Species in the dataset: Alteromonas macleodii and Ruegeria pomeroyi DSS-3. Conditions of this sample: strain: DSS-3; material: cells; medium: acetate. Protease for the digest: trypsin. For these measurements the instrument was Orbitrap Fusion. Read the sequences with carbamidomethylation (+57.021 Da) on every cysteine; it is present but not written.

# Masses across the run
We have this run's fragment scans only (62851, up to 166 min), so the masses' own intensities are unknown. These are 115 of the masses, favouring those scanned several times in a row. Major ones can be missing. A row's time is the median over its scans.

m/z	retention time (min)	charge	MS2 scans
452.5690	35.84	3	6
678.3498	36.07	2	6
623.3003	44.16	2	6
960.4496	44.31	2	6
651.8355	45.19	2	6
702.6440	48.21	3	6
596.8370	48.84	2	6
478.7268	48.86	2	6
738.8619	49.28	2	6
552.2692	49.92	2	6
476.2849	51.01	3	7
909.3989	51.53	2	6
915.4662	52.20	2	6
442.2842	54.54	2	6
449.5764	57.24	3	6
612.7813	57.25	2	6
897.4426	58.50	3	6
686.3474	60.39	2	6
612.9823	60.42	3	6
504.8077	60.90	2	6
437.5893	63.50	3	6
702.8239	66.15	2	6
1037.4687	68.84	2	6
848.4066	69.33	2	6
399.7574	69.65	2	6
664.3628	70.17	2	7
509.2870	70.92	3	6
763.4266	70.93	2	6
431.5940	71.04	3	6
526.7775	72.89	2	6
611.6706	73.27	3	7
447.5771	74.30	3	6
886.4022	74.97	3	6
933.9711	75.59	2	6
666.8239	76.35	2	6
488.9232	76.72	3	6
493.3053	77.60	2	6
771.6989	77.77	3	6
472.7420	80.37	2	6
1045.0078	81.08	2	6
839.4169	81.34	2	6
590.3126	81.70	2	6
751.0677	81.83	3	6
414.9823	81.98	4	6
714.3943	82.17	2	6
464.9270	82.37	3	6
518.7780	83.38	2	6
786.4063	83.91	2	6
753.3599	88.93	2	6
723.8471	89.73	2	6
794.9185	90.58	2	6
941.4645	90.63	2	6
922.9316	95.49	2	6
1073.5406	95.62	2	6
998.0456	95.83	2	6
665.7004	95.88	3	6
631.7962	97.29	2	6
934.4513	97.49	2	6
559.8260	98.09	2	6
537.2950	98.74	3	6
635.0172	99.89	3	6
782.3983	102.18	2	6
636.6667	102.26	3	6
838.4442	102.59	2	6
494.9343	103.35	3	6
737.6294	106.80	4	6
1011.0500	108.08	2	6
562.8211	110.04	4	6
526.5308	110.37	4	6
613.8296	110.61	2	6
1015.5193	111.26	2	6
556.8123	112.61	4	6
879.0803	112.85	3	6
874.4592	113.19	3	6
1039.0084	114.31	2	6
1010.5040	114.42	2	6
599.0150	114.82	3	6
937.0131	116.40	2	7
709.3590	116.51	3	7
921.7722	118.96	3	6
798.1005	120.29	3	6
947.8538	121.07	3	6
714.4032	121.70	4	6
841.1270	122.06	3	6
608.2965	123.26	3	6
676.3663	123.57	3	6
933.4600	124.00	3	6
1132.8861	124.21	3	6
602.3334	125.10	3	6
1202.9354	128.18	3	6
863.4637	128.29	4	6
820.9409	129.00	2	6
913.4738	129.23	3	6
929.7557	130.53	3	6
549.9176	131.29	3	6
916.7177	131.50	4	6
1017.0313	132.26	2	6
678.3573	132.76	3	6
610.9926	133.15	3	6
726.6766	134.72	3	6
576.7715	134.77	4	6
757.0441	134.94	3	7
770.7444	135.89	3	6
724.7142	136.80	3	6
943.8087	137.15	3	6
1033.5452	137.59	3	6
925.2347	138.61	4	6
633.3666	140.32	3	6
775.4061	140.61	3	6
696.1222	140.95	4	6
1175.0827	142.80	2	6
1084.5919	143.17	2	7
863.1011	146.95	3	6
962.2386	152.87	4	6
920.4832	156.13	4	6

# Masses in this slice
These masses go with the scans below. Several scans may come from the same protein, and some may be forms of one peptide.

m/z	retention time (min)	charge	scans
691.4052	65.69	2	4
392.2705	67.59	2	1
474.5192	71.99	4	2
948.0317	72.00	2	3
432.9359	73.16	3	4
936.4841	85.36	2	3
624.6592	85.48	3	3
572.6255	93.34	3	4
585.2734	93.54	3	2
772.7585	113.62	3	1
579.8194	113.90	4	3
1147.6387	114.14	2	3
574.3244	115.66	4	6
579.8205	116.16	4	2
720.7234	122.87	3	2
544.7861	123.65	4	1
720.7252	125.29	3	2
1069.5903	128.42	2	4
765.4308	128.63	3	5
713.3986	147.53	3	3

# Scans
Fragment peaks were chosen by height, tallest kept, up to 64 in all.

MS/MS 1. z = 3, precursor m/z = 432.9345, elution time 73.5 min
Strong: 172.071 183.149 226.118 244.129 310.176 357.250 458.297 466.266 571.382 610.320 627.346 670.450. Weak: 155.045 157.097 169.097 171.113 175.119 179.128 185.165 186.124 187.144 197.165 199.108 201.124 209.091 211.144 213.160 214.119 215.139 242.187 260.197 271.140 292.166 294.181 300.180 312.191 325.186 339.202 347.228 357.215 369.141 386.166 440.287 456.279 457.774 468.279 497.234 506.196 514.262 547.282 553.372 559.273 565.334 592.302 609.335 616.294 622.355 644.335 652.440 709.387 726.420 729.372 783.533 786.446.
What each peak is:
y2 +IK 260.197
y3 +P 357.250
y3++ 179.128
y4 +T 458.297
y5 +L 571.382
y6 +V 670.450
y7 +I 783.533
b2 +GN 172.071
b3 +V 271.140
b4 +D 386.166
b5 +K 514.262
b6 +I 627.346
b7 +V 726.420
y2-H2O 242.187
y4-H2O 440.287
y5-H2O 553.372
y6-H2O 652.440
b2-NH3 155.045
b4-NH3 369.141
b5-NH3 497.234
b6-H2O 609.335
b6-NH3 610.320
b7-NH3 709.387
internal TP-CO 171.113
internal PI-CO 183.149
internal IV-CO 185.165
internal NV-CO 186.124
internal LT-CO 187.144
internal TP 199.108
internal PI 211.144
internal IV 213.160
internal NV 214.119
internal LT 215.139
internal DK 244.129
internal LTP-H2O 294.181
internal LTP 312.191
internal DKI 357.215
internal VDKI 456.279
Peptide matches:
1. GNVDKIVLTPIK (99%)
Source protein: Oligopeptide/dipeptide ABC transporter, periplasmic substrate-binding protein (SPO3774, Q5LLZ1)
Further peaks fit a co-eluting peptide: SDKIDLGVGVYK [z=3] - y2 310.176, y4 466.266, b5 559.273, y5 565.334, y6 622.355

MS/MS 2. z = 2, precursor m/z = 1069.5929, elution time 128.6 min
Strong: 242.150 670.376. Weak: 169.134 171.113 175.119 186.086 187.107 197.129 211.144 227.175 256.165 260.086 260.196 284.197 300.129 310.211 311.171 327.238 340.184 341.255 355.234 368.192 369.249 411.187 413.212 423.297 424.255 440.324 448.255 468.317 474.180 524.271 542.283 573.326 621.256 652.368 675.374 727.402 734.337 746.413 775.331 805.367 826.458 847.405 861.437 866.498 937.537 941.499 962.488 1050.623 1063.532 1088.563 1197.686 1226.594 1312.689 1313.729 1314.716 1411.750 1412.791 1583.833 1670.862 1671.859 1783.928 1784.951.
What each peak is:
y2 +LK 260.196
y5 +PTD 573.326
y6 +P 670.376
y8 +PV 866.498
y9 +A 937.537
y10 +I 1050.623
y11 +F 1197.686
y15 1583.833
y16 +S 1670.862
y17 +L 1783.928
b2 +VA 171.113
b3 +A 242.150
b4 +L 355.234
b5 +L 468.317
b8 +SGD 727.402
b9 +V 826.458
b10 +D 941.499
b11 +F 1088.563
y6-H2O 652.368
a4 327.238
a5 440.324
internal PV-CO 169.134
internal PV 197.129
internal LL 227.175
internal AAL 256.165
internal SGD 260.086
internal AALL 369.249
internal PPTD 411.187
internal PPTDL 524.271
y16 iso1 1671.859
Peptide matches:
1. VAALLSGDVDFIAPVPPTDLK (99%)
Source protein: Oligopeptide/dipeptide ABC transporter, periplasmic substrate-binding protein (SPO3774, Q5LLZ1)

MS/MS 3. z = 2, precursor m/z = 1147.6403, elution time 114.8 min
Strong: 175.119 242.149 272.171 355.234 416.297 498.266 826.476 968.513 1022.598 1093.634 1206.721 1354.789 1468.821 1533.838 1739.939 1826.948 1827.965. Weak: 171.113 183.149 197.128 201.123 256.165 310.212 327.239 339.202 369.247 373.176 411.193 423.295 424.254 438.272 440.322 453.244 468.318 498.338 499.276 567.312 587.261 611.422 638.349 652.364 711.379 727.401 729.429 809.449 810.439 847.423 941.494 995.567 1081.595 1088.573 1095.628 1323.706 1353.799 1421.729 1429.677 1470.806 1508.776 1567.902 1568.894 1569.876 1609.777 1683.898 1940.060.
Against scan 2, this peptide measures about 156.09 Da heavier. Recurring here: that scan's b2, b3, b4, b5, b8, b9, b10 and b11. Moved by the same mass: that scan's y2 to 416.297 (y3 here), y5 to 729.429 (y6 here), y8 to 1022.598 (y9 here), y9 to 1093.634 (y10 here), y10 to 1206.721 (y11 here).
What each peak is:
y1 +R 175.119
y3 +LK 416.297
y6 +PTD 729.429
y9 +PVP 1022.598
y10 +A 1093.634
y11 +I 1206.721
y12 +F 1353.799
y14 +VD 1567.902
y16 +GD 1739.939
y17 +S 1826.948
y18 +L 1940.060
b2 +VA 171.113
b3 +A 242.149
b4 +L 355.234
b5 +L 468.318
b8 +SGD 727.401
b9 +V 826.476
b10 +D 941.494
b11 +F 1088.573
b15 1468.821
y7-NH3 809.449
a4 327.239
a5 440.322
internal PV 197.128
internal LS 201.123
internal AAL 256.165
internal AALL 369.247
internal PPTDLK 652.364
y14 iso1 1568.894
y17 iso1 1827.965
Peptide matches:
1. VAALLSGDVDFIAPVPPTDLKR (99%)
Source protein: Oligopeptide/dipeptide ABC transporter, periplasmic substrate-binding protein (SPO3774, Q5LLZ1)

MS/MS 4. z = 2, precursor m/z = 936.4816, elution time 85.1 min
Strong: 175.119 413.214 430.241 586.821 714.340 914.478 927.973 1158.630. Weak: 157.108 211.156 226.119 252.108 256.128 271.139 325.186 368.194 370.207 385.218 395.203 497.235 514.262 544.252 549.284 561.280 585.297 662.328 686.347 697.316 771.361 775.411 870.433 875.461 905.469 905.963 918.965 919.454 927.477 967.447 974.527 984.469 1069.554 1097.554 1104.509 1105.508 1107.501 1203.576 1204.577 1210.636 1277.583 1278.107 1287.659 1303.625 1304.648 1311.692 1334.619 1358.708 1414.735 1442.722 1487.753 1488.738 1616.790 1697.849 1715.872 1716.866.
What each peak is:
y1 +R 175.119
y4 +PGT 430.241
y5 +M 561.280
y6 +T 662.328
y7 +I 775.411
y11 1158.630
y12 +E 1287.659
y13 +A 1358.708
y14 +E 1487.753
y15 +E 1616.790
y16 +V 1715.872
b3 +RVE 385.218
b4 +E 514.262
b5 +A 585.297
b6 +E 714.340
b7 +G 771.361
b8 +V 870.433
b9 +N 984.469
b10 +L 1097.554
b10++ 549.284
b11 +I 1210.636
b12 +T 1311.692
b13 +M 1442.722
b16 +PGT 1697.849
y1-H2O 157.108
y4-NH3 413.214
y5-NH3 544.252
b3-NH3 368.194
b4-NH3 497.235
b6-NH3 697.316
b9-NH3 967.447
a6 686.347
a13 1414.735
precursor-H2O++ 927.477
precursor-NH3++ 927.973
internal PGT 256.128
internal GVN 271.139
y16 iso1 1716.866
Peptide matches:
1. RVEEAEGVNLITMPGTR (99%)
Source protein: Oligopeptide/dipeptide ABC transporter, periplasmic substrate-binding protein (SPO3774, Q5LLZ1)

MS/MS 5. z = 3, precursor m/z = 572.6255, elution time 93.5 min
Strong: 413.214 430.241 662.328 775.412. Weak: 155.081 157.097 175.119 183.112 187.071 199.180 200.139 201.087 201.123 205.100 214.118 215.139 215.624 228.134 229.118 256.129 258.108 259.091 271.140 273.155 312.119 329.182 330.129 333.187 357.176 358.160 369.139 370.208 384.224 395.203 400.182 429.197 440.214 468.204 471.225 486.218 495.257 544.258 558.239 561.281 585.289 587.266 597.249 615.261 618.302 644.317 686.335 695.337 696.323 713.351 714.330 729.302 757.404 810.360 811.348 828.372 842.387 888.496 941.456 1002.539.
Relative to scan 4, the neutral mass is about 156.09 Da lighter. Shared peaks include scan 4's y1, y4, y5, y6 and y7. Moved by the same mass: that scan's b3 to 229.118 (b2 here), b4 to 358.160 (b3 here), b5 to 429.197 (b4 here), b6 to 558.239 (b5 here), b7 to 615.261 (b6 here).
What each peak is:
y1 +R 175.119
y3 +GT 333.187
y4 +P 430.241
y4++ 215.624
y5 +M 561.281
y6 +T 662.328
y7 +I 775.412
y8 +L 888.496
y9 +N 1002.539
b2 +VE 229.118
b3 +E 358.160
b4 +A 429.197
b5 +E 558.239
b6 +G 615.261
b7 +V 714.330
b8 +N 828.372
b9 +L 941.456
y4-NH3 413.214
y5-NH3 544.258
y6-H2O 644.317
y7-H2O 757.404
b6-H2O 597.249
b7-H2O 696.323
b8-H2O 810.360
b8-NH3 811.348
a2 201.123
a6 587.266
a7 686.335
internal PG 155.081
internal GV 157.097
internal EG 187.071
internal NL-CO 200.139
internal EA 201.087
internal VN 214.118
internal IT 215.139
internal NL 228.134
internal PGT 256.129
internal AEG 258.108
internal EE 259.091
internal GVN 271.140
internal EEA-H2O 312.119
internal EEA 330.129
internal AEGV 357.176
internal GVNL 384.224
internal EGVN 400.182
Peptide matches:
1. VEEAEGVNLITMPGTR (99%)
Source protein: Oligopeptide/dipeptide ABC transporter, periplasmic substrate-binding protein (SPO3774, Q5LLZ1)

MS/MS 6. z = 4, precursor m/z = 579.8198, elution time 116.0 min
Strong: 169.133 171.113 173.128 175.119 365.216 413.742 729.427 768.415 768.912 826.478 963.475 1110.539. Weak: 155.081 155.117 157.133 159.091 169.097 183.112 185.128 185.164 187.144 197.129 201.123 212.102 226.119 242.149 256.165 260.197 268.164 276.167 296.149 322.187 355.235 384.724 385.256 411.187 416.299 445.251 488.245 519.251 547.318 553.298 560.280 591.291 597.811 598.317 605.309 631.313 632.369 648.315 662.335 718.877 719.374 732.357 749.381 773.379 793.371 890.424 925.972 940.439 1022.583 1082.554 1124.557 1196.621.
Relative to scan 3, this peptide measures about 21.98 Da heavier. Shared peaks include scan 3's b2, b3, b4, b9, y1, y3, y6 and y9. Shifted by that mass: scan 3's b10 to 963.475, b11 to 1110.539.
What each peak is:
y1 +R 175.119
y3 +LK 416.299
y5 +TD 632.369
y6 +P 729.427
y6++ 365.216
y7++ +P 413.742
y7+++ 276.167
y9 +PV 1022.583
y10++ +A 547.318
b2 +VA 171.113
b3 +A 242.149
b4 +L 355.235
b9 826.478
b10 +D[Cation:Na] 963.475
b11 +F 1110.539
a11 1082.554
internal AL-CO 157.133
internal AP 169.097
internal PV-CO 169.133
internal LS-CO 173.128
internal LS-H2O 183.112
internal AL 185.128
internal PV 197.129
internal LS 201.123
internal AAL 256.165
internal APV 268.164
internal PPTD 411.187
Peptide matches:
1. VAALLSGDVDFIAPVPPTDLKR with a sodium ion in place of a proton (+21.982 Da) (unlocalised) (90%)
Source protein: Oligopeptide/dipeptide ABC transporter, periplasmic substrate-binding protein (SPO3774, Q5LLZ1)

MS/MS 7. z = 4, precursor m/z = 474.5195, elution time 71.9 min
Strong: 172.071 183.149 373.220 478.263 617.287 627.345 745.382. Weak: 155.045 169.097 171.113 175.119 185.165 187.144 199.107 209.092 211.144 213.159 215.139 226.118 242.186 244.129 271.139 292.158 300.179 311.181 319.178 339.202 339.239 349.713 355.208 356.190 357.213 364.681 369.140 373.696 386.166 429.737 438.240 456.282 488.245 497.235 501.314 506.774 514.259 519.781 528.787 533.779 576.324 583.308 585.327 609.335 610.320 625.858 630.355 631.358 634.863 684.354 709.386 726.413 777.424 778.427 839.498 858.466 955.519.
Relative to scan 1, the neutral mass is about 598.27 Da heavier. The peaks in common include that scan's b2, b3, b4, b5, b6 and b7. Shifted by that mass, divided by the ion's charge: scan 1's y2 to 858.466 (y7 here), y3 to 955.519 (y8 here), y3++ to 478.263 (y8++ here).
What each peak is:
y1 +R 175.119
y3 +PT 373.220
y4 +D 488.245
y5 +E 617.287
y6 +K 745.382
y7 +I 858.466
y7++ 429.737
y8 +P 955.519
y8++ 478.263
y8+++ 319.178
y9++ +T 528.787
y10++ +L 585.327
y11++ +V 634.863
b2 +GN 172.071
b3 +V 271.139
b4 +D 386.166
b5 +K 514.259
b6 +I 627.345
b7 +V 726.413
b8 +L 839.498
y3-H2O 355.208
y3-NH3 356.190
y6-NH3++ 364.681
y9-H2O++ 519.781
y10-H2O++ 576.324
y11-H2O++ 625.858
b2-NH3 155.045
b4-NH3 369.140
b5-NH3 497.235
b6-H2O 609.335
b6-NH3 610.320
b7-NH3 709.386
internal TP-CO 171.113
internal PI-CO 183.149
internal IV-CO 185.165
internal LT-CO 187.144
internal TP 199.107
internal PI 211.144
internal IV 213.159
internal LT 215.139
internal KI 242.186
internal DK 244.129
internal PIK 339.239
internal DKI 357.213
internal VDKI 456.282
internal PIKED 583.308
Peptide matches:
1. GNVDKIVLTPIKEDPTR (99%)
Source protein: Oligopeptide/dipeptide ABC transporter, periplasmic substrate-binding protein (SPO3774, Q5LLZ1)

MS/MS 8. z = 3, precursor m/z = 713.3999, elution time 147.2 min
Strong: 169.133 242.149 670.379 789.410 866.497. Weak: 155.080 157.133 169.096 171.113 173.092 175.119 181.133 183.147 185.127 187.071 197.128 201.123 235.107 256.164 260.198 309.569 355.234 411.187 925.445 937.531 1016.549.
Same neutral mass as scan 2, in a different charge state, but 19 min later. Recurring here: that scan's b2, b3, b4, y2, y6, y8 and y9.
What each peak is:
y2 +LK 260.198
y6 670.379
y8 +PV 866.497
y9 +A 937.531
b2 +VA 171.113
b3 +A 242.149
b4 +L 355.234
internal AL-CO 157.133
internal AP 169.096
internal PV-CO 169.133
internal AL 185.127
internal PV 197.128
internal LS 201.123
internal AAL 256.164
internal PPTD 411.187
Peptide matches:
1. VAALLSGDVDFIAPVPPTDLK (90%)
Source protein: Oligopeptide/dipeptide ABC transporter, periplasmic substrate-binding protein (SPO3774, Q5LLZ1)

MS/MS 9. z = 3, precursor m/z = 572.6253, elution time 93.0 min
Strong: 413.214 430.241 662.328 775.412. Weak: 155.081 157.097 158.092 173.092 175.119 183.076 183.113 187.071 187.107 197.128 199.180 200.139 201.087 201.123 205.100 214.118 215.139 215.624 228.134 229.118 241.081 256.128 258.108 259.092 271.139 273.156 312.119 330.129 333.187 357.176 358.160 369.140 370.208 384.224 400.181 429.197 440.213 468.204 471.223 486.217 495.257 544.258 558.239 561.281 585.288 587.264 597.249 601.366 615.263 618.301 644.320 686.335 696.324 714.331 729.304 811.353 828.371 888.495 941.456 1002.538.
Same precursor as scan 5. Shared peaks include that scan's y3, y4, y4++, y5, y6, y7, y8 and y9.
What each peak is:
y1 +R 175.119
y3 +GT 333.187
y4 +P 430.241
y4++ 215.624
y5 +M 561.281
y6 +T 662.328
y7 +I 775.412
y8 +L 888.495
y9 +N 1002.538
b2 +VE 229.118
b3 +E 358.160
b4 +A 429.197
b5 +E 558.239
b6 +G 615.263
b7 +V 714.331
b8 +N 828.371
b9 +L 941.456
y1-NH3 158.092
y4-NH3 413.214
y5-NH3 544.258
y6-H2O 644.320
b6-H2O 597.249
b7-H2O 696.324
b8-NH3 811.353
a2 201.123
a6 587.264
a7 686.335
internal PG 155.081
internal GV 157.097
internal EA-CO 173.092
internal EA-H2O 183.076
internal EG 187.071
internal IT-H2O 197.128
internal NL-CO 200.139
internal EA 201.087
internal VN 214.118
internal IT 215.139
internal NL 228.134
internal EE-H2O 241.081
internal PGT 256.128
internal AEG 258.108
internal EE 259.092
internal GVN 271.139
internal EEA-H2O 312.119
internal EEA 330.129
internal AEGV 357.176
internal GVNL 384.224
internal EGVN 400.181
Peptide matches:
1. VEEAEGVNLITMPGTR (99%)
Source protein: Oligopeptide/dipeptide ABC transporter, periplasmic substrate-binding protein (SPO3774, Q5LLZ1)

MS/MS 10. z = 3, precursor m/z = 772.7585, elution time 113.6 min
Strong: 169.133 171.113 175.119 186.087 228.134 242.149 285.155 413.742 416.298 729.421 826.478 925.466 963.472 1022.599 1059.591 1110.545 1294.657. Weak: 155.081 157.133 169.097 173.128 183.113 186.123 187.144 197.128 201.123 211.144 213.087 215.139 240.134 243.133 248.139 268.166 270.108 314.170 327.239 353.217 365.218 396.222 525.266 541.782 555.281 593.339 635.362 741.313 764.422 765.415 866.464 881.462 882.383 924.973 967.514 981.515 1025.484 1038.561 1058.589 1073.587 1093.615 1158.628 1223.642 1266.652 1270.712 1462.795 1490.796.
Same neutral mass as scan 6, in a different charge state, but 2 min earlier. The peaks in common include scan 6's b10, b11, y1, y3, y6, y6++, y7++ and y9.
What each peak is:
y1 +R 175.119
y3 +LK 416.298
y6 +PTD 729.421
y6++ 365.218
y7++ +P 413.742
y9 +PV 1022.599
y10 +A 1093.615
y16++ 881.462
y17++ +S 924.973
y18++ +L 981.515
y20++ +AL 1073.587
b2 +VA 171.113
b3 +A 242.149
b9 826.478
b10 +D[Cation:Na] 963.472
b11 +F 1110.545
b12 +I 1223.642
b13 +A 1294.657
b15 +PV 1490.796
a15 1462.795
precursor++ 1158.628
internal AP 169.097
internal PV-CO 169.133
internal LS-CO 173.128
internal LS-H2O 183.113
internal PV 197.128
internal LS 201.123
internal APV 268.166
Peptide matches:
1. VAALLSGDVDFIAPVPPTDLKR + a sodium ion in place of a proton (+21.982 Da) (site open) (90%)
Source protein: Oligopeptide/dipeptide ABC transporter, periplasmic substrate-binding protein (SPO3774, Q5LLZ1)

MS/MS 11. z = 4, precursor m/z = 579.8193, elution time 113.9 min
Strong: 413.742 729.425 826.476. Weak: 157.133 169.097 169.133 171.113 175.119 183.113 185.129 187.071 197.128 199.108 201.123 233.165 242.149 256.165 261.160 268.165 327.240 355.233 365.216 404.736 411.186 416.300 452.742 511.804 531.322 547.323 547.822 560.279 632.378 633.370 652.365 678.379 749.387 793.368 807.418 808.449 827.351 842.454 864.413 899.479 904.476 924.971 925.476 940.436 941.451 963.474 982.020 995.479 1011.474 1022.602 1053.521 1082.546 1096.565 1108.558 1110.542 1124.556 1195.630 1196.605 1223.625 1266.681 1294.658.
Same precursor as scan 6, but 2 min earlier. Recurring here: scan 6's y1, y3, y5, y6, y6++, y7++, y9 and y10++.
What each peak is:
y1 +R 175.119
y3 +LK 416.300
y4 +D 531.322
y5 +T 632.378
y6 +P 729.425
y6++ 365.216
y7++ +P 413.742
y9 +PV 1022.602
y9++ 511.804
y10++ +A 547.323
y17++ 924.971
b2 +VA 171.113
b3 +A 242.149
b4 +L 355.233
b9 826.476
b10 +D[Cation:Na] 963.474
b11 +F 1110.542
b12 +I 1223.625
b13 +A 1294.658
y7-H2O++ 404.736
b9-H2O 808.449
a4 327.240
a11 1082.546
a12 1195.630
internal AL-CO 157.133
internal AP 169.097
internal PV-CO 169.133
internal LS-H2O 183.113
internal AL 185.129
internal PV 197.128
internal PT 199.108
internal LS 201.123
internal FI-CO 233.165
internal AAL 256.165
internal FI 261.160
internal APV 268.165
internal PPTD 411.186
internal PPTDLK 652.365
y10++ iso1 547.822
y17++ iso1 925.476
Peptide matches:
1. VAALLSGDVDFIAPVPPTDLKR + a sodium ion in place of a proton (+21.982 Da) (site open) (90%)
Source protein: Oligopeptide/dipeptide ABC transporter, periplasmic substrate-binding protein (SPO3774, Q5LLZ1)

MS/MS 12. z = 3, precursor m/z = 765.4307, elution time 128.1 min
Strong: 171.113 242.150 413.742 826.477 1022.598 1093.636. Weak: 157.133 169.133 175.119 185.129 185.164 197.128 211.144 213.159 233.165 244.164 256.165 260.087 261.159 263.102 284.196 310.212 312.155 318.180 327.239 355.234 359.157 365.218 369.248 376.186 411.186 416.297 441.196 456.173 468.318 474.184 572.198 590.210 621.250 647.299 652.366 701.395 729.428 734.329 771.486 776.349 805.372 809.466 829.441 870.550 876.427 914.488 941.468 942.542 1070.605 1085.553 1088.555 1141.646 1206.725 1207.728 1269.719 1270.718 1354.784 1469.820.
The same neutral mass as scan 3, in a different charge state, but 13 min later. Recurring here: scan 3's b5, b11, y1, y3, y6, y9, y10 and y11.
What each peak is:
y1 +R 175.119
y3 +LK 416.297
y6 +PTD 729.428
y6++ 365.218
y7++ +P 413.742
y9 +PV 1022.598
y10 +A 1093.636
y11 +I 1206.725
b2 +VA 171.113
b3 +A 242.150
b4 +L 355.234
b5 +L 468.318
b11 1088.555
a4 327.239
internal AL-CO 157.133
internal PV-CO 169.133
internal AL 185.129
internal PV 197.128
internal FI-CO 233.165
internal AAL 256.165
internal SGD 260.087
internal FI 261.159
internal DF 263.102
internal SGDV 359.157
internal AALL 369.248
internal DFI 376.186
internal PPTD 411.186
internal PPTDLK 652.366
y11 iso1 1207.728
Peptide matches:
1. VAALLSGDVDFIAPVPPTDLKR (99%)
Source protein: Oligopeptide/dipeptide ABC transporter, periplasmic substrate-binding protein (SPO3774, Q5LLZ1)

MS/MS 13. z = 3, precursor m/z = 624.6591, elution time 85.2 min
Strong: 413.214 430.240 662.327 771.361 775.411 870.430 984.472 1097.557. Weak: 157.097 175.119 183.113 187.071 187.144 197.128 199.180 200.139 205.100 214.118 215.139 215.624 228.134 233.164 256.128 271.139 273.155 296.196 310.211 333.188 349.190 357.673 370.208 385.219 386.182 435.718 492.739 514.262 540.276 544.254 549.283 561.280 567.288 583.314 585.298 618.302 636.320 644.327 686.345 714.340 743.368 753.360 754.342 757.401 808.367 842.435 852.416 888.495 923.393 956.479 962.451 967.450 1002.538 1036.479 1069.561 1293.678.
The same neutral mass as scan 4, at another charge and at about the same time. Recurring here: scan 4's b9, b10, b10++, y1, y4, y5, y6 and y7.
What each peak is:
y1 +R 175.119
y3 +GT 333.188
y4 +P 430.240
y4++ 215.624
y5 +M 561.280
y6 +T 662.327
y7 +I 775.411
y8 +L 888.495
y9 +N 1002.538
b3 +RVE 385.219
b4 +E 514.262
b5 +A 585.298
b6 +E 714.340
b6++ 357.673
b7 +G 771.361
b7++ 386.182
b8 +V 870.430
b8++ 435.718
b9 +N 984.472
b9++ 492.739
b10 +L 1097.557
b10++ 549.283
y4-NH3 413.214
y5-NH3 544.254
y7-H2O 757.401
b5-H2O 567.288
b7-NH3 754.342
b8-H2O 852.416
b9-NH3 967.450
b10-H2O++ 540.276
b12-H2O 1293.678
a6 686.345
a7 743.368
a8 842.435
a9 956.479
a10 1069.561
internal GV 157.097
internal EG 187.071
internal IT-CO 187.144
internal IT-H2O 197.128
internal NL-CO 200.139
internal VN 214.118
internal IT 215.139
internal NL 228.134
internal PGT 256.128
internal GVN 271.139
Peptide matches:
1. RVEEAEGVNLITMPGTR (99%)
Source protein: Oligopeptide/dipeptide ABC transporter, periplasmic substrate-binding protein (SPO3774, Q5LLZ1)

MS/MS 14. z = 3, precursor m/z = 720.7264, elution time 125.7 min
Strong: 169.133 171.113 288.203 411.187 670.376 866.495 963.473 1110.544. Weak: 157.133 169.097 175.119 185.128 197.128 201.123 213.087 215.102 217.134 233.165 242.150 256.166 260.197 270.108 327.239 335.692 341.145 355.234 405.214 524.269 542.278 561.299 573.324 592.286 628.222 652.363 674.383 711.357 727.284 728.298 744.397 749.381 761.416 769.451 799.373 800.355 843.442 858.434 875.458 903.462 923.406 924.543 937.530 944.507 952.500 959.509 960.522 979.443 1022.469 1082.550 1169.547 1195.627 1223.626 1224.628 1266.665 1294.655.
Compared with scan 8, this peptide measures about 21.98 Da heavier. Shared peaks include that scan's b2, b3, b4, y2, y6, y8 and y9.
What each peak is:
y2 +LK 260.197
y5 +PTD 573.324
y6 +P 670.376
y6++ 335.692
y7 +V 769.451
y8 +P 866.495
y9 +A 937.530
y17++ 903.462
b2 +VA 171.113
b3 +A 242.150
b4 +L 355.234
b8 749.381
b10 +VD 963.473
b11 +F 1110.544
b12 +I 1223.626
b13 +A 1294.655
y6-H2O 652.363
a4 327.239
a11 1082.550
a12 1195.627
a13 1266.665
internal AL-CO 157.133
internal AP 169.097
internal PV-CO 169.133
internal AL 185.128
internal PV 197.128
internal LS 201.123
internal VD 215.102
internal AAL 256.166
internal PPTD 411.187
internal PPTDL 524.269
b12 iso1 1224.628
Peptide matches:
1. VAALLSGDVDFIAPVPPTDLK with a sodium ion in place of a proton (+21.982 Da); the site is not settled (90%)
Source protein: Oligopeptide/dipeptide ABC transporter, periplasmic substrate-binding protein (SPO3774, Q5LLZ1)

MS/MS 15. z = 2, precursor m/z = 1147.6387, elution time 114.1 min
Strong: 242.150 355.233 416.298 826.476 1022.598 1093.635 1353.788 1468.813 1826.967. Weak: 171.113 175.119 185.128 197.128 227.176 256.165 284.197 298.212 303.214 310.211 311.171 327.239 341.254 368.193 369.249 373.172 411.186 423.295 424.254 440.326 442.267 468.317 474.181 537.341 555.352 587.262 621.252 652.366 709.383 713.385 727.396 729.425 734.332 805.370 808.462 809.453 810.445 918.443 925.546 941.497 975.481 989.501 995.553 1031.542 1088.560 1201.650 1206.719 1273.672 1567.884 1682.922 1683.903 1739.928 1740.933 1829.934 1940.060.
Same precursor as scan 3. Shared peaks include that scan's y9, y10, y11, y12, y14, y16, y17 and y18.
What each peak is:
y1 +R 175.119
y2 +K 303.214
y3 +L 416.298
y6 +PTD 729.425
y8 +VP 925.546
y9 +P 1022.598
y10 +A 1093.635
y11 +I 1206.719
y12 +F 1353.788
y14 +VD 1567.884
y15 +D 1682.922
y16 +G 1739.928
y17 +S 1826.967
y18 +L 1940.060
b2 +VA 171.113
b3 +A 242.150
b4 +L 355.233
b5 +L 468.317
b6 +S 555.352
b8 +GD 727.396
b10 +VD 941.497
b11 +F 1088.560
b12 +I 1201.650
b15 +APV 1468.813
y7-NH3 809.453
b6-H2O 537.341
b8-H2O 709.383
b9-H2O 808.462
a4 327.239
a5 440.326
internal AL 185.128
internal PV 197.128
internal LL 227.176
internal AAL 256.165
internal ALL 298.212
internal AALL 369.249
internal LSGD 373.172
internal PPTD 411.186
internal PPTDLK 652.366
y16 iso1 1740.933
Peptide matches:
1. VAALLSGDVDFIAPVPPTDLKR (99%)
Source protein: Oligopeptide/dipeptide ABC transporter, periplasmic substrate-binding protein (SPO3774, Q5LLZ1)

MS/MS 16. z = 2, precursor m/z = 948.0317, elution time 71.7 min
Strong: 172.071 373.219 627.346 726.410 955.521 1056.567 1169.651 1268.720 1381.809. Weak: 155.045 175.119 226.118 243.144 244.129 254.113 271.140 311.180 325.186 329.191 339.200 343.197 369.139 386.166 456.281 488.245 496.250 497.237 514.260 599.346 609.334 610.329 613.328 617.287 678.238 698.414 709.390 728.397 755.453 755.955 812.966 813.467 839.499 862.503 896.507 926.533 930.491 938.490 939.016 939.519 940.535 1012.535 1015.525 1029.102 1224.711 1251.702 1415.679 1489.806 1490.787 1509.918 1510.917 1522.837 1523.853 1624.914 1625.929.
Same neutral mass as scan 7, in a different charge state and at about the same time. The peaks in common include scan 7's b6, b7, b8, y1, y3, y4, y5 and y8.
What each peak is:
y1 +R 175.119
y3 +PT 373.219
y4 +D 488.245
y5 +E 617.287
y8 +PIK 955.521
y9 +T 1056.567
y10 +L 1169.651
y11 +V 1268.720
y12 +I 1381.809
y13++ +K 755.453
y14 +D 1624.914
y14++ 812.966
y15++ +V 862.503
b2 +GN 172.071
b3 +V 271.140
b4 +D 386.166
b5 +K 514.260
b6 +I 627.346
b7 +V 726.410
b8 +L 839.499
b14 1522.837
y8-NH3 938.490
y11-NH3 1251.702
b2-NH3 155.045
b3-NH3 254.113
b4-NH3 369.139
b5-H2O 496.250
b5-NH3 497.237
b6-H2O 609.334
b7-NH3 709.390
a3 243.144
a6 599.346
a7 698.414
precursor-NH3++ 939.519
internal DK 244.129
internal VDK 343.197
internal VDKI 456.281
y13++ iso1 755.955
y14++ iso1 813.467
b14 iso1 1523.853
y14 iso1 1625.929
Peptide matches:
1. GNVDKIVLTPIKEDPTR (99%)
Source protein: Oligopeptide/dipeptide ABC transporter, periplasmic substrate-binding protein (SPO3774, Q5LLZ1)

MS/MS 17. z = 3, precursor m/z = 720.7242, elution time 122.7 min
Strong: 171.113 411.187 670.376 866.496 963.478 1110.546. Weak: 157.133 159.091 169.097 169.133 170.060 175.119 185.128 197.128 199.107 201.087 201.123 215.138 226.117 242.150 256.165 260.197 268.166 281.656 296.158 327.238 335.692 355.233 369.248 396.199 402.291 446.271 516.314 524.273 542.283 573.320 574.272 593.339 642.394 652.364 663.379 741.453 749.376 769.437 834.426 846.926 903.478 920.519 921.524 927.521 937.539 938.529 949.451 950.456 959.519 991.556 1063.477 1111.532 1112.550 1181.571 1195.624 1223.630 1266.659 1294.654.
Same precursor as scan 14, but 3 min earlier. Recurring here: that scan's y2, y5, y6, y6++, y7, y8, y9 and y17++.
What each peak is:
y2 +LK 260.197
y5 +PTD 573.320
y6 +P 670.376
y6++ 335.692
y7 +V 769.437
y8 +P 866.496
y9 +A 937.539
y16++ 846.926
y17++ +L 903.478
b2 +VA 171.113
b3 +A 242.150
b4 +L 355.233
b8 749.376
b10 +VD 963.478
b11 +F 1110.546
b12 +I 1223.630
b13 +A 1294.654
y6-H2O 652.364
y9-NH3 920.519
a4 327.238
a12 1195.624
internal AL-CO 157.133
internal AP 169.097
internal PV-CO 169.133
internal AL 185.128
internal PV 197.128
internal PT 199.107
internal LS 201.123
internal AAL 256.165
internal APV 268.166
internal PPT 296.158
internal AALL 369.248
internal PPTD 411.187
internal PPTDL 524.273
Peptide matches:
1. VAALLSGDVDFIAPVPPTDLK + a sodium ion in place of a proton (+21.982 Da) (site open) (90%)
Source protein: Oligopeptide/dipeptide ABC transporter, periplasmic substrate-binding protein (SPO3774, Q5LLZ1)

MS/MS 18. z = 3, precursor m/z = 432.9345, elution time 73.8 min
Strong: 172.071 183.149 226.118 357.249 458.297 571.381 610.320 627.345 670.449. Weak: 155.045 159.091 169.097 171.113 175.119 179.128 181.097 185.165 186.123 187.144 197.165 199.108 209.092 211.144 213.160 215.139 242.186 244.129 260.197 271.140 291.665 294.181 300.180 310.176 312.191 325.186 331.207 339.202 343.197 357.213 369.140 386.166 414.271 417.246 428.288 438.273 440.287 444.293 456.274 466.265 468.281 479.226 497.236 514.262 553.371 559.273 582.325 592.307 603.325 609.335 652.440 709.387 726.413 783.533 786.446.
Same precursor as scan 1 and at about the same time. Shared peaks include that scan's b7, y2, y3, y3++, y4, y5, y6 and y7.
What each peak is:
y2 +IK 260.197
y3 +P 357.249
y3++ 179.128
y4 +T 458.297
y5 +L 571.381
y6 +V 670.449
y7 +I 783.533
b2 +GN 172.071
b3 +V 271.140
b4 +D 386.166
b5 +K 514.262
b6 +I 627.345
b7 +V 726.413
y2-H2O 242.186
y4-H2O 440.287
y5-H2O 553.371
y6-H2O 652.440
b2-NH3 155.045
b4-NH3 369.140
b5-NH3 497.236
b6-H2O 609.335
b6-NH3 610.320
b7-NH3 709.387
internal TP-CO 171.113
internal TP-H2O 181.097
internal PI-CO 183.149
internal IV-CO 185.165
internal LT-CO 187.144
internal TP 199.108
internal PI 211.144
internal IV 213.160
internal LT 215.139
internal DK 244.129
internal LTP-H2O 294.181
internal LTP 312.191
internal VDK 343.197
internal DKI 357.213
Peptide matches:
1. GNVDKIVLTPIK (99%)
Source protein: Oligopeptide/dipeptide ABC transporter, periplasmic substrate-binding protein (SPO3774, Q5LLZ1)

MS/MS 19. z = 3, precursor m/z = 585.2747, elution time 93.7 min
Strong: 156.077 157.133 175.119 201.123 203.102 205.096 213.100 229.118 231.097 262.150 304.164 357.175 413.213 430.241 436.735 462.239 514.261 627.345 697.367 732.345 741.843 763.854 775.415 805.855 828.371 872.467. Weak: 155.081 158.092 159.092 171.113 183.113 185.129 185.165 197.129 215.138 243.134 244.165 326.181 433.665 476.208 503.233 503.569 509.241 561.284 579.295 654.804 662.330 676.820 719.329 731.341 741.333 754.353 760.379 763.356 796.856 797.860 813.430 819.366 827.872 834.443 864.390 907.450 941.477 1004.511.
What each peak is:
y1 +R 175.119
y4 +PGT 430.241
y5 +M 561.284
y6 +T 662.330
y7 +I 775.415
y14++ 763.356
y14+++ 509.241
y15++ +E 827.872
b2 +VE 229.118
y1-NH3 158.092
y4-NH3 413.213
y12-NH3++ 654.804
y14-H2O++ 754.353
y15-NH3++ 819.366
a2 201.123
y14++ iso1 763.854
y15++ iso1 828.371
Peptide matches:
1. VEEAEGVNLITMPGTR, carrying a calcium ion in place of two protons (+37.947 Da) at an undetermined site (40%)
2. other (60%)
Source protein: Oligopeptide/dipeptide ABC transporter, periplasmic substrate-binding protein (SPO3774, Q5LLZ1), if the peptide is right

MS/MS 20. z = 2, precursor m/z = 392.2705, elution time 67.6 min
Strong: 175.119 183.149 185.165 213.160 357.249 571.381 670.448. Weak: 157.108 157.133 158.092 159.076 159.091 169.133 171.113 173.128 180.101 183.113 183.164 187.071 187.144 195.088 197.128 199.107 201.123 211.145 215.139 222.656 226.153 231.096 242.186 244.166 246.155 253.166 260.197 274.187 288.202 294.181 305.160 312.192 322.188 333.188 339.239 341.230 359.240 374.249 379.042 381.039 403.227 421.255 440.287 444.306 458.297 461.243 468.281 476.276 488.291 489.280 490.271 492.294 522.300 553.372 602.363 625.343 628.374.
Against scan 1, the neutral mass is about 513.26 Da lighter. The peaks in common include that scan's y2, y3, y4, y5 and y6. Moved by the same mass: that scan's b7 to 213.160 (b2 here).
What each peak is:
y2 +IK 260.197
y3 +P 357.249
y4 +T 458.297
y5 +L 571.381
y6 +V 670.448
b2 +IV 213.160
y2-H2O 242.186
y3-H2O 339.239
y4-H2O 440.287
y5-H2O 553.372
a2 185.165
internal TP-CO 171.113
internal PI-CO 183.149
internal LT-CO 187.144
internal LT-H2O 197.128
internal TP 199.107
internal PI 211.145
internal LT 215.139
internal LTP-H2O 294.181
internal LTP 312.192
Peptide matches:
1. IVLTPIK (99%)
Source protein: Oligopeptide/dipeptide ABC transporter, periplasmic substrate-binding protein (SPO3774, Q5LLZ1)

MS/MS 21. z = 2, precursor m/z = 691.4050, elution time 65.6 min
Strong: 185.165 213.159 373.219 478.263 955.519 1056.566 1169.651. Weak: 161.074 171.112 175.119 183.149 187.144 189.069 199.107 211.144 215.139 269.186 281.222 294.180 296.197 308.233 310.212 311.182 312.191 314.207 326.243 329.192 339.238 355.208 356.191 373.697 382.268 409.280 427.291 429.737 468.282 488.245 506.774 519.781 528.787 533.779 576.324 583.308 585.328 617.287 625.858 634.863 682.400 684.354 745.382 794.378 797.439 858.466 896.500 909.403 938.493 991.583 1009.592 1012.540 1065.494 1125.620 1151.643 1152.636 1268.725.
Relative to scan 16, the neutral mass is about 513.25 Da lighter. The peaks in common include scan 16's y1, y3, y4, y5, y8, y9, y10 and y11. Moved by the same mass: that scan's b7 to 213.159 (b2 here), b8 to 326.243 (b3 here), b14 to 1009.592 (b9 here).
What each peak is:
y1 +R 175.119
y3 +PT 373.219
y4 +D 488.245
y5 +E 617.287
y6 +K 745.382
y7 +I 858.466
y7++ 429.737
y8 +P 955.519
y8++ 478.263
y9 +T 1056.566
y9++ 528.787
y10 +L 1169.651
y10++ 585.328
y11 +V 1268.725
y11++ 634.863
b2 +IV 213.159
b3 +L 326.243
b4 +T 427.291
b9 1009.592
y3-H2O 355.208
y3-NH3 356.191
y8-NH3 938.493
y9-H2O++ 519.781
y10-H2O 1151.643
y10-H2O++ 576.324
y11-H2O++ 625.858
b3-H2O 308.233
b4-H2O 409.280
b9-H2O 991.583
a2 185.165
precursor-H2O++ 682.400
internal TP-CO 171.112
internal PI-CO 183.149
internal LT-CO 187.144
internal TP 199.107
internal PI 211.144
internal LT 215.139
internal LTP-H2O 294.180
internal VLT-H2O 296.197
internal LTP 312.191
internal VLT 314.207
internal PIK 339.238
internal PIKE 468.282
internal PIKED 583.308
y10-H2O iso1 1152.636
Peptide matches:
1. IVLTPIKEDPTR (99%)
Source protein: Oligopeptide/dipeptide ABC transporter, periplasmic substrate-binding protein (SPO3774, Q5LLZ1)

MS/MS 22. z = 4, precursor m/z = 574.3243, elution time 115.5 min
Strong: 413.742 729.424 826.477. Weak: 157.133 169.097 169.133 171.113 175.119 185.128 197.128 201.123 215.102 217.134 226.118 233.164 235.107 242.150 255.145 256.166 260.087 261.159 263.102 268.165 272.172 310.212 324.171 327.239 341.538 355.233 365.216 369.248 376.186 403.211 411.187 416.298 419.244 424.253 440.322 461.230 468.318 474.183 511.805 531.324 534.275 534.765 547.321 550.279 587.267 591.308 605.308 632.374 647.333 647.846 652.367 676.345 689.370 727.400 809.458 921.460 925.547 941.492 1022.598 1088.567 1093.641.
The same neutral mass as scan 3, in a different charge state. Shared peaks include scan 3's b8, b10, b11, y1, y3, y6, y9 and y10.
What each peak is:
y1 +R 175.119
y3 +LK 416.298
y4 +D 531.324
y5 +T 632.374
y6 +P 729.424
y6++ 365.216
y7++ +P 413.742
y8 +V 925.547
y9 +P 1022.598
y9++ 511.805
y9+++ 341.538
y10 +A 1093.641
y10++ 547.321
b2 +VA 171.113
b3 +A 242.150
b4 +L 355.233
b5 +L 468.318
b8 +SGD 727.400
b10 +VD 941.492
b11 +F 1088.567
y7-NH3 809.458
a4 327.239
a5 440.322
internal AL-CO 157.133
internal AP 169.097
internal PV-CO 169.133
internal AL 185.128
internal PV 197.128
internal LS 201.123
internal DV 215.102
internal FI-CO 233.164
internal DF-CO 235.107
internal AAL 256.166
internal SGD 260.087
internal FI 261.159
internal DF 263.102
internal APV 268.165
internal AALL 369.248
internal DFI 376.186
internal PPTD 411.187
internal PPTDLK 652.367
Peptide matches:
1. VAALLSGDVDFIAPVPPTDLKR (99%)
Source protein: Oligopeptide/dipeptide ABC transporter, periplasmic substrate-binding protein (SPO3774, Q5LLZ1)

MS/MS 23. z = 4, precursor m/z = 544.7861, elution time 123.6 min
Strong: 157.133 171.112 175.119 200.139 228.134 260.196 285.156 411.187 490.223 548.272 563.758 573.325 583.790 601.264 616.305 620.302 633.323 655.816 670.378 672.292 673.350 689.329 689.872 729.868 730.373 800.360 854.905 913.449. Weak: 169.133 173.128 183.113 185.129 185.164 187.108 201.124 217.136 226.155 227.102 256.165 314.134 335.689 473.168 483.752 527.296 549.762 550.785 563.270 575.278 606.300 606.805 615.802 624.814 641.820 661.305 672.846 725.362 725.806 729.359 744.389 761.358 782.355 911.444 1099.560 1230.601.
What each peak is:
y2 +LK 260.196
y5 +PTD 573.325
y6 +P 670.378
y6++ 335.689
y13++ 725.362
y16++ +SGD 854.905
y17++ +L 911.444
b2 +VA 171.112
Peptide matches:
1. VAALLSGDVDFIAPVPPTDLK with a calcium ion in place of two protons (+37.947 Da) (unlocalised) (40%)
2. other (60%)
Source protein: Oligopeptide/dipeptide ABC transporter, periplasmic substrate-binding protein (SPO3774, Q5LLZ1), if the peptide is right

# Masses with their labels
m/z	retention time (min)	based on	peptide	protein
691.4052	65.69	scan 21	IVLTPIKEDPTR	Oligopeptide/dipeptide ABC transporter, periplasmic substrate-binding protein (Q5LLZ1)
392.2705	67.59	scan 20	IVLTPIK	Oligopeptide/dipeptide ABC transporter, periplasmic substrate-binding protein (Q5LLZ1)
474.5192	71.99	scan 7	GNVDKIVLTPIKEDPTR	Oligopeptide/dipeptide ABC transporter, periplasmic substrate-binding protein (Q5LLZ1)
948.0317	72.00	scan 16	GNVDKIVLTPIKEDPTR	Oligopeptide/dipeptide ABC transporter, periplasmic substrate-binding protein (Q5LLZ1)
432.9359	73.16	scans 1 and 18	GNVDKIVLTPIK	Oligopeptide/dipeptide ABC transporter, periplasmic substrate-binding protein (Q5LLZ1)
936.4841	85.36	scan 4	RVEEAEGVNLITMPGTR	Oligopeptide/dipeptide ABC transporter, periplasmic substrate-binding protein (Q5LLZ1)
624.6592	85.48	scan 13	RVEEAEGVNLITMPGTR	Oligopeptide/dipeptide ABC transporter, periplasmic substrate-binding protein (Q5LLZ1)
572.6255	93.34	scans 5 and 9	VEEAEGVNLITMPGTR	Oligopeptide/dipeptide ABC transporter, periplasmic substrate-binding protein (Q5LLZ1)
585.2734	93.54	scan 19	VEEAEGVNLITMPGTR + a calcium ion in place of two protons (+37.947 Da) (site open) (only a guess)	Oligopeptide/dipeptide ABC transporter, periplasmic substrate-binding protein (Q5LLZ1), if the peptide is right
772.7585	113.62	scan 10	VAALLSGDVDFIAPVPPTDLKR + a sodium ion in place of a proton (+21.982 Da) (site open)	Oligopeptide/dipeptide ABC transporter, periplasmic substrate-binding protein (Q5LLZ1)
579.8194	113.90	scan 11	VAALLSGDVDFIAPVPPTDLKR plus a sodium ion in place of a proton (+21.982 Da), site not determined	Oligopeptide/dipeptide ABC transporter, periplasmic substrate-binding protein (Q5LLZ1)
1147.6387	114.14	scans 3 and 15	VAALLSGDVDFIAPVPPTDLKR	Oligopeptide/dipeptide ABC transporter, periplasmic substrate-binding protein (Q5LLZ1)
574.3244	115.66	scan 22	VAALLSGDVDFIAPVPPTDLKR	Oligopeptide/dipeptide ABC transporter, periplasmic substrate-binding protein (Q5LLZ1)
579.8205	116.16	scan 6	VAALLSGDVDFIAPVPPTDLKR with a sodium ion in place of a proton (+21.982 Da); the site is not settled	Oligopeptide/dipeptide ABC transporter, periplasmic substrate-binding protein (Q5LLZ1)
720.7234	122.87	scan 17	VAALLSGDVDFIAPVPPTDLK + a sodium ion in place of a proton (+21.982 Da) (site open)	Oligopeptide/dipeptide ABC transporter, periplasmic substrate-binding protein (Q5LLZ1)
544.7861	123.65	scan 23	VAALLSGDVDFIAPVPPTDLK with a calcium ion in place of two protons (+37.947 Da); the site is not settled (only a guess)	Oligopeptide/dipeptide ABC transporter, periplasmic substrate-binding protein (Q5LLZ1), if the peptide is right
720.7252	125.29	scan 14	VAALLSGDVDFIAPVPPTDLK plus a sodium ion in place of a proton (+21.982 Da), site not determined	Oligopeptide/dipeptide ABC transporter, periplasmic substrate-binding protein (Q5LLZ1)
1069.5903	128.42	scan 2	VAALLSGDVDFIAPVPPTDLK	Oligopeptide/dipeptide ABC transporter, periplasmic substrate-binding protein (Q5LLZ1)
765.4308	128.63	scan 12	VAALLSGDVDFIAPVPPTDLKR	Oligopeptide/dipeptide ABC transporter, periplasmic substrate-binding protein (Q5LLZ1)
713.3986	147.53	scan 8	VAALLSGDVDFIAPVPPTDLK	Oligopeptide/dipeptide ABC transporter, periplasmic substrate-binding protein (Q5LLZ1)

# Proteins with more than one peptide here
- Scans 1, 2, 3, 4, 5, 6, 7, 8, 9, 10, 11, 12, 13, 14, 15, 16, 17, 18, 20, 21 and 22: 8 peptides of Oligopeptide/dipeptide ABC transporter, periplasmic substrate-binding protein (SPO3774, Q5LLZ1). These scans cover residues 220-274 of its 519 residues. Scans 19 and 23 may belong here too.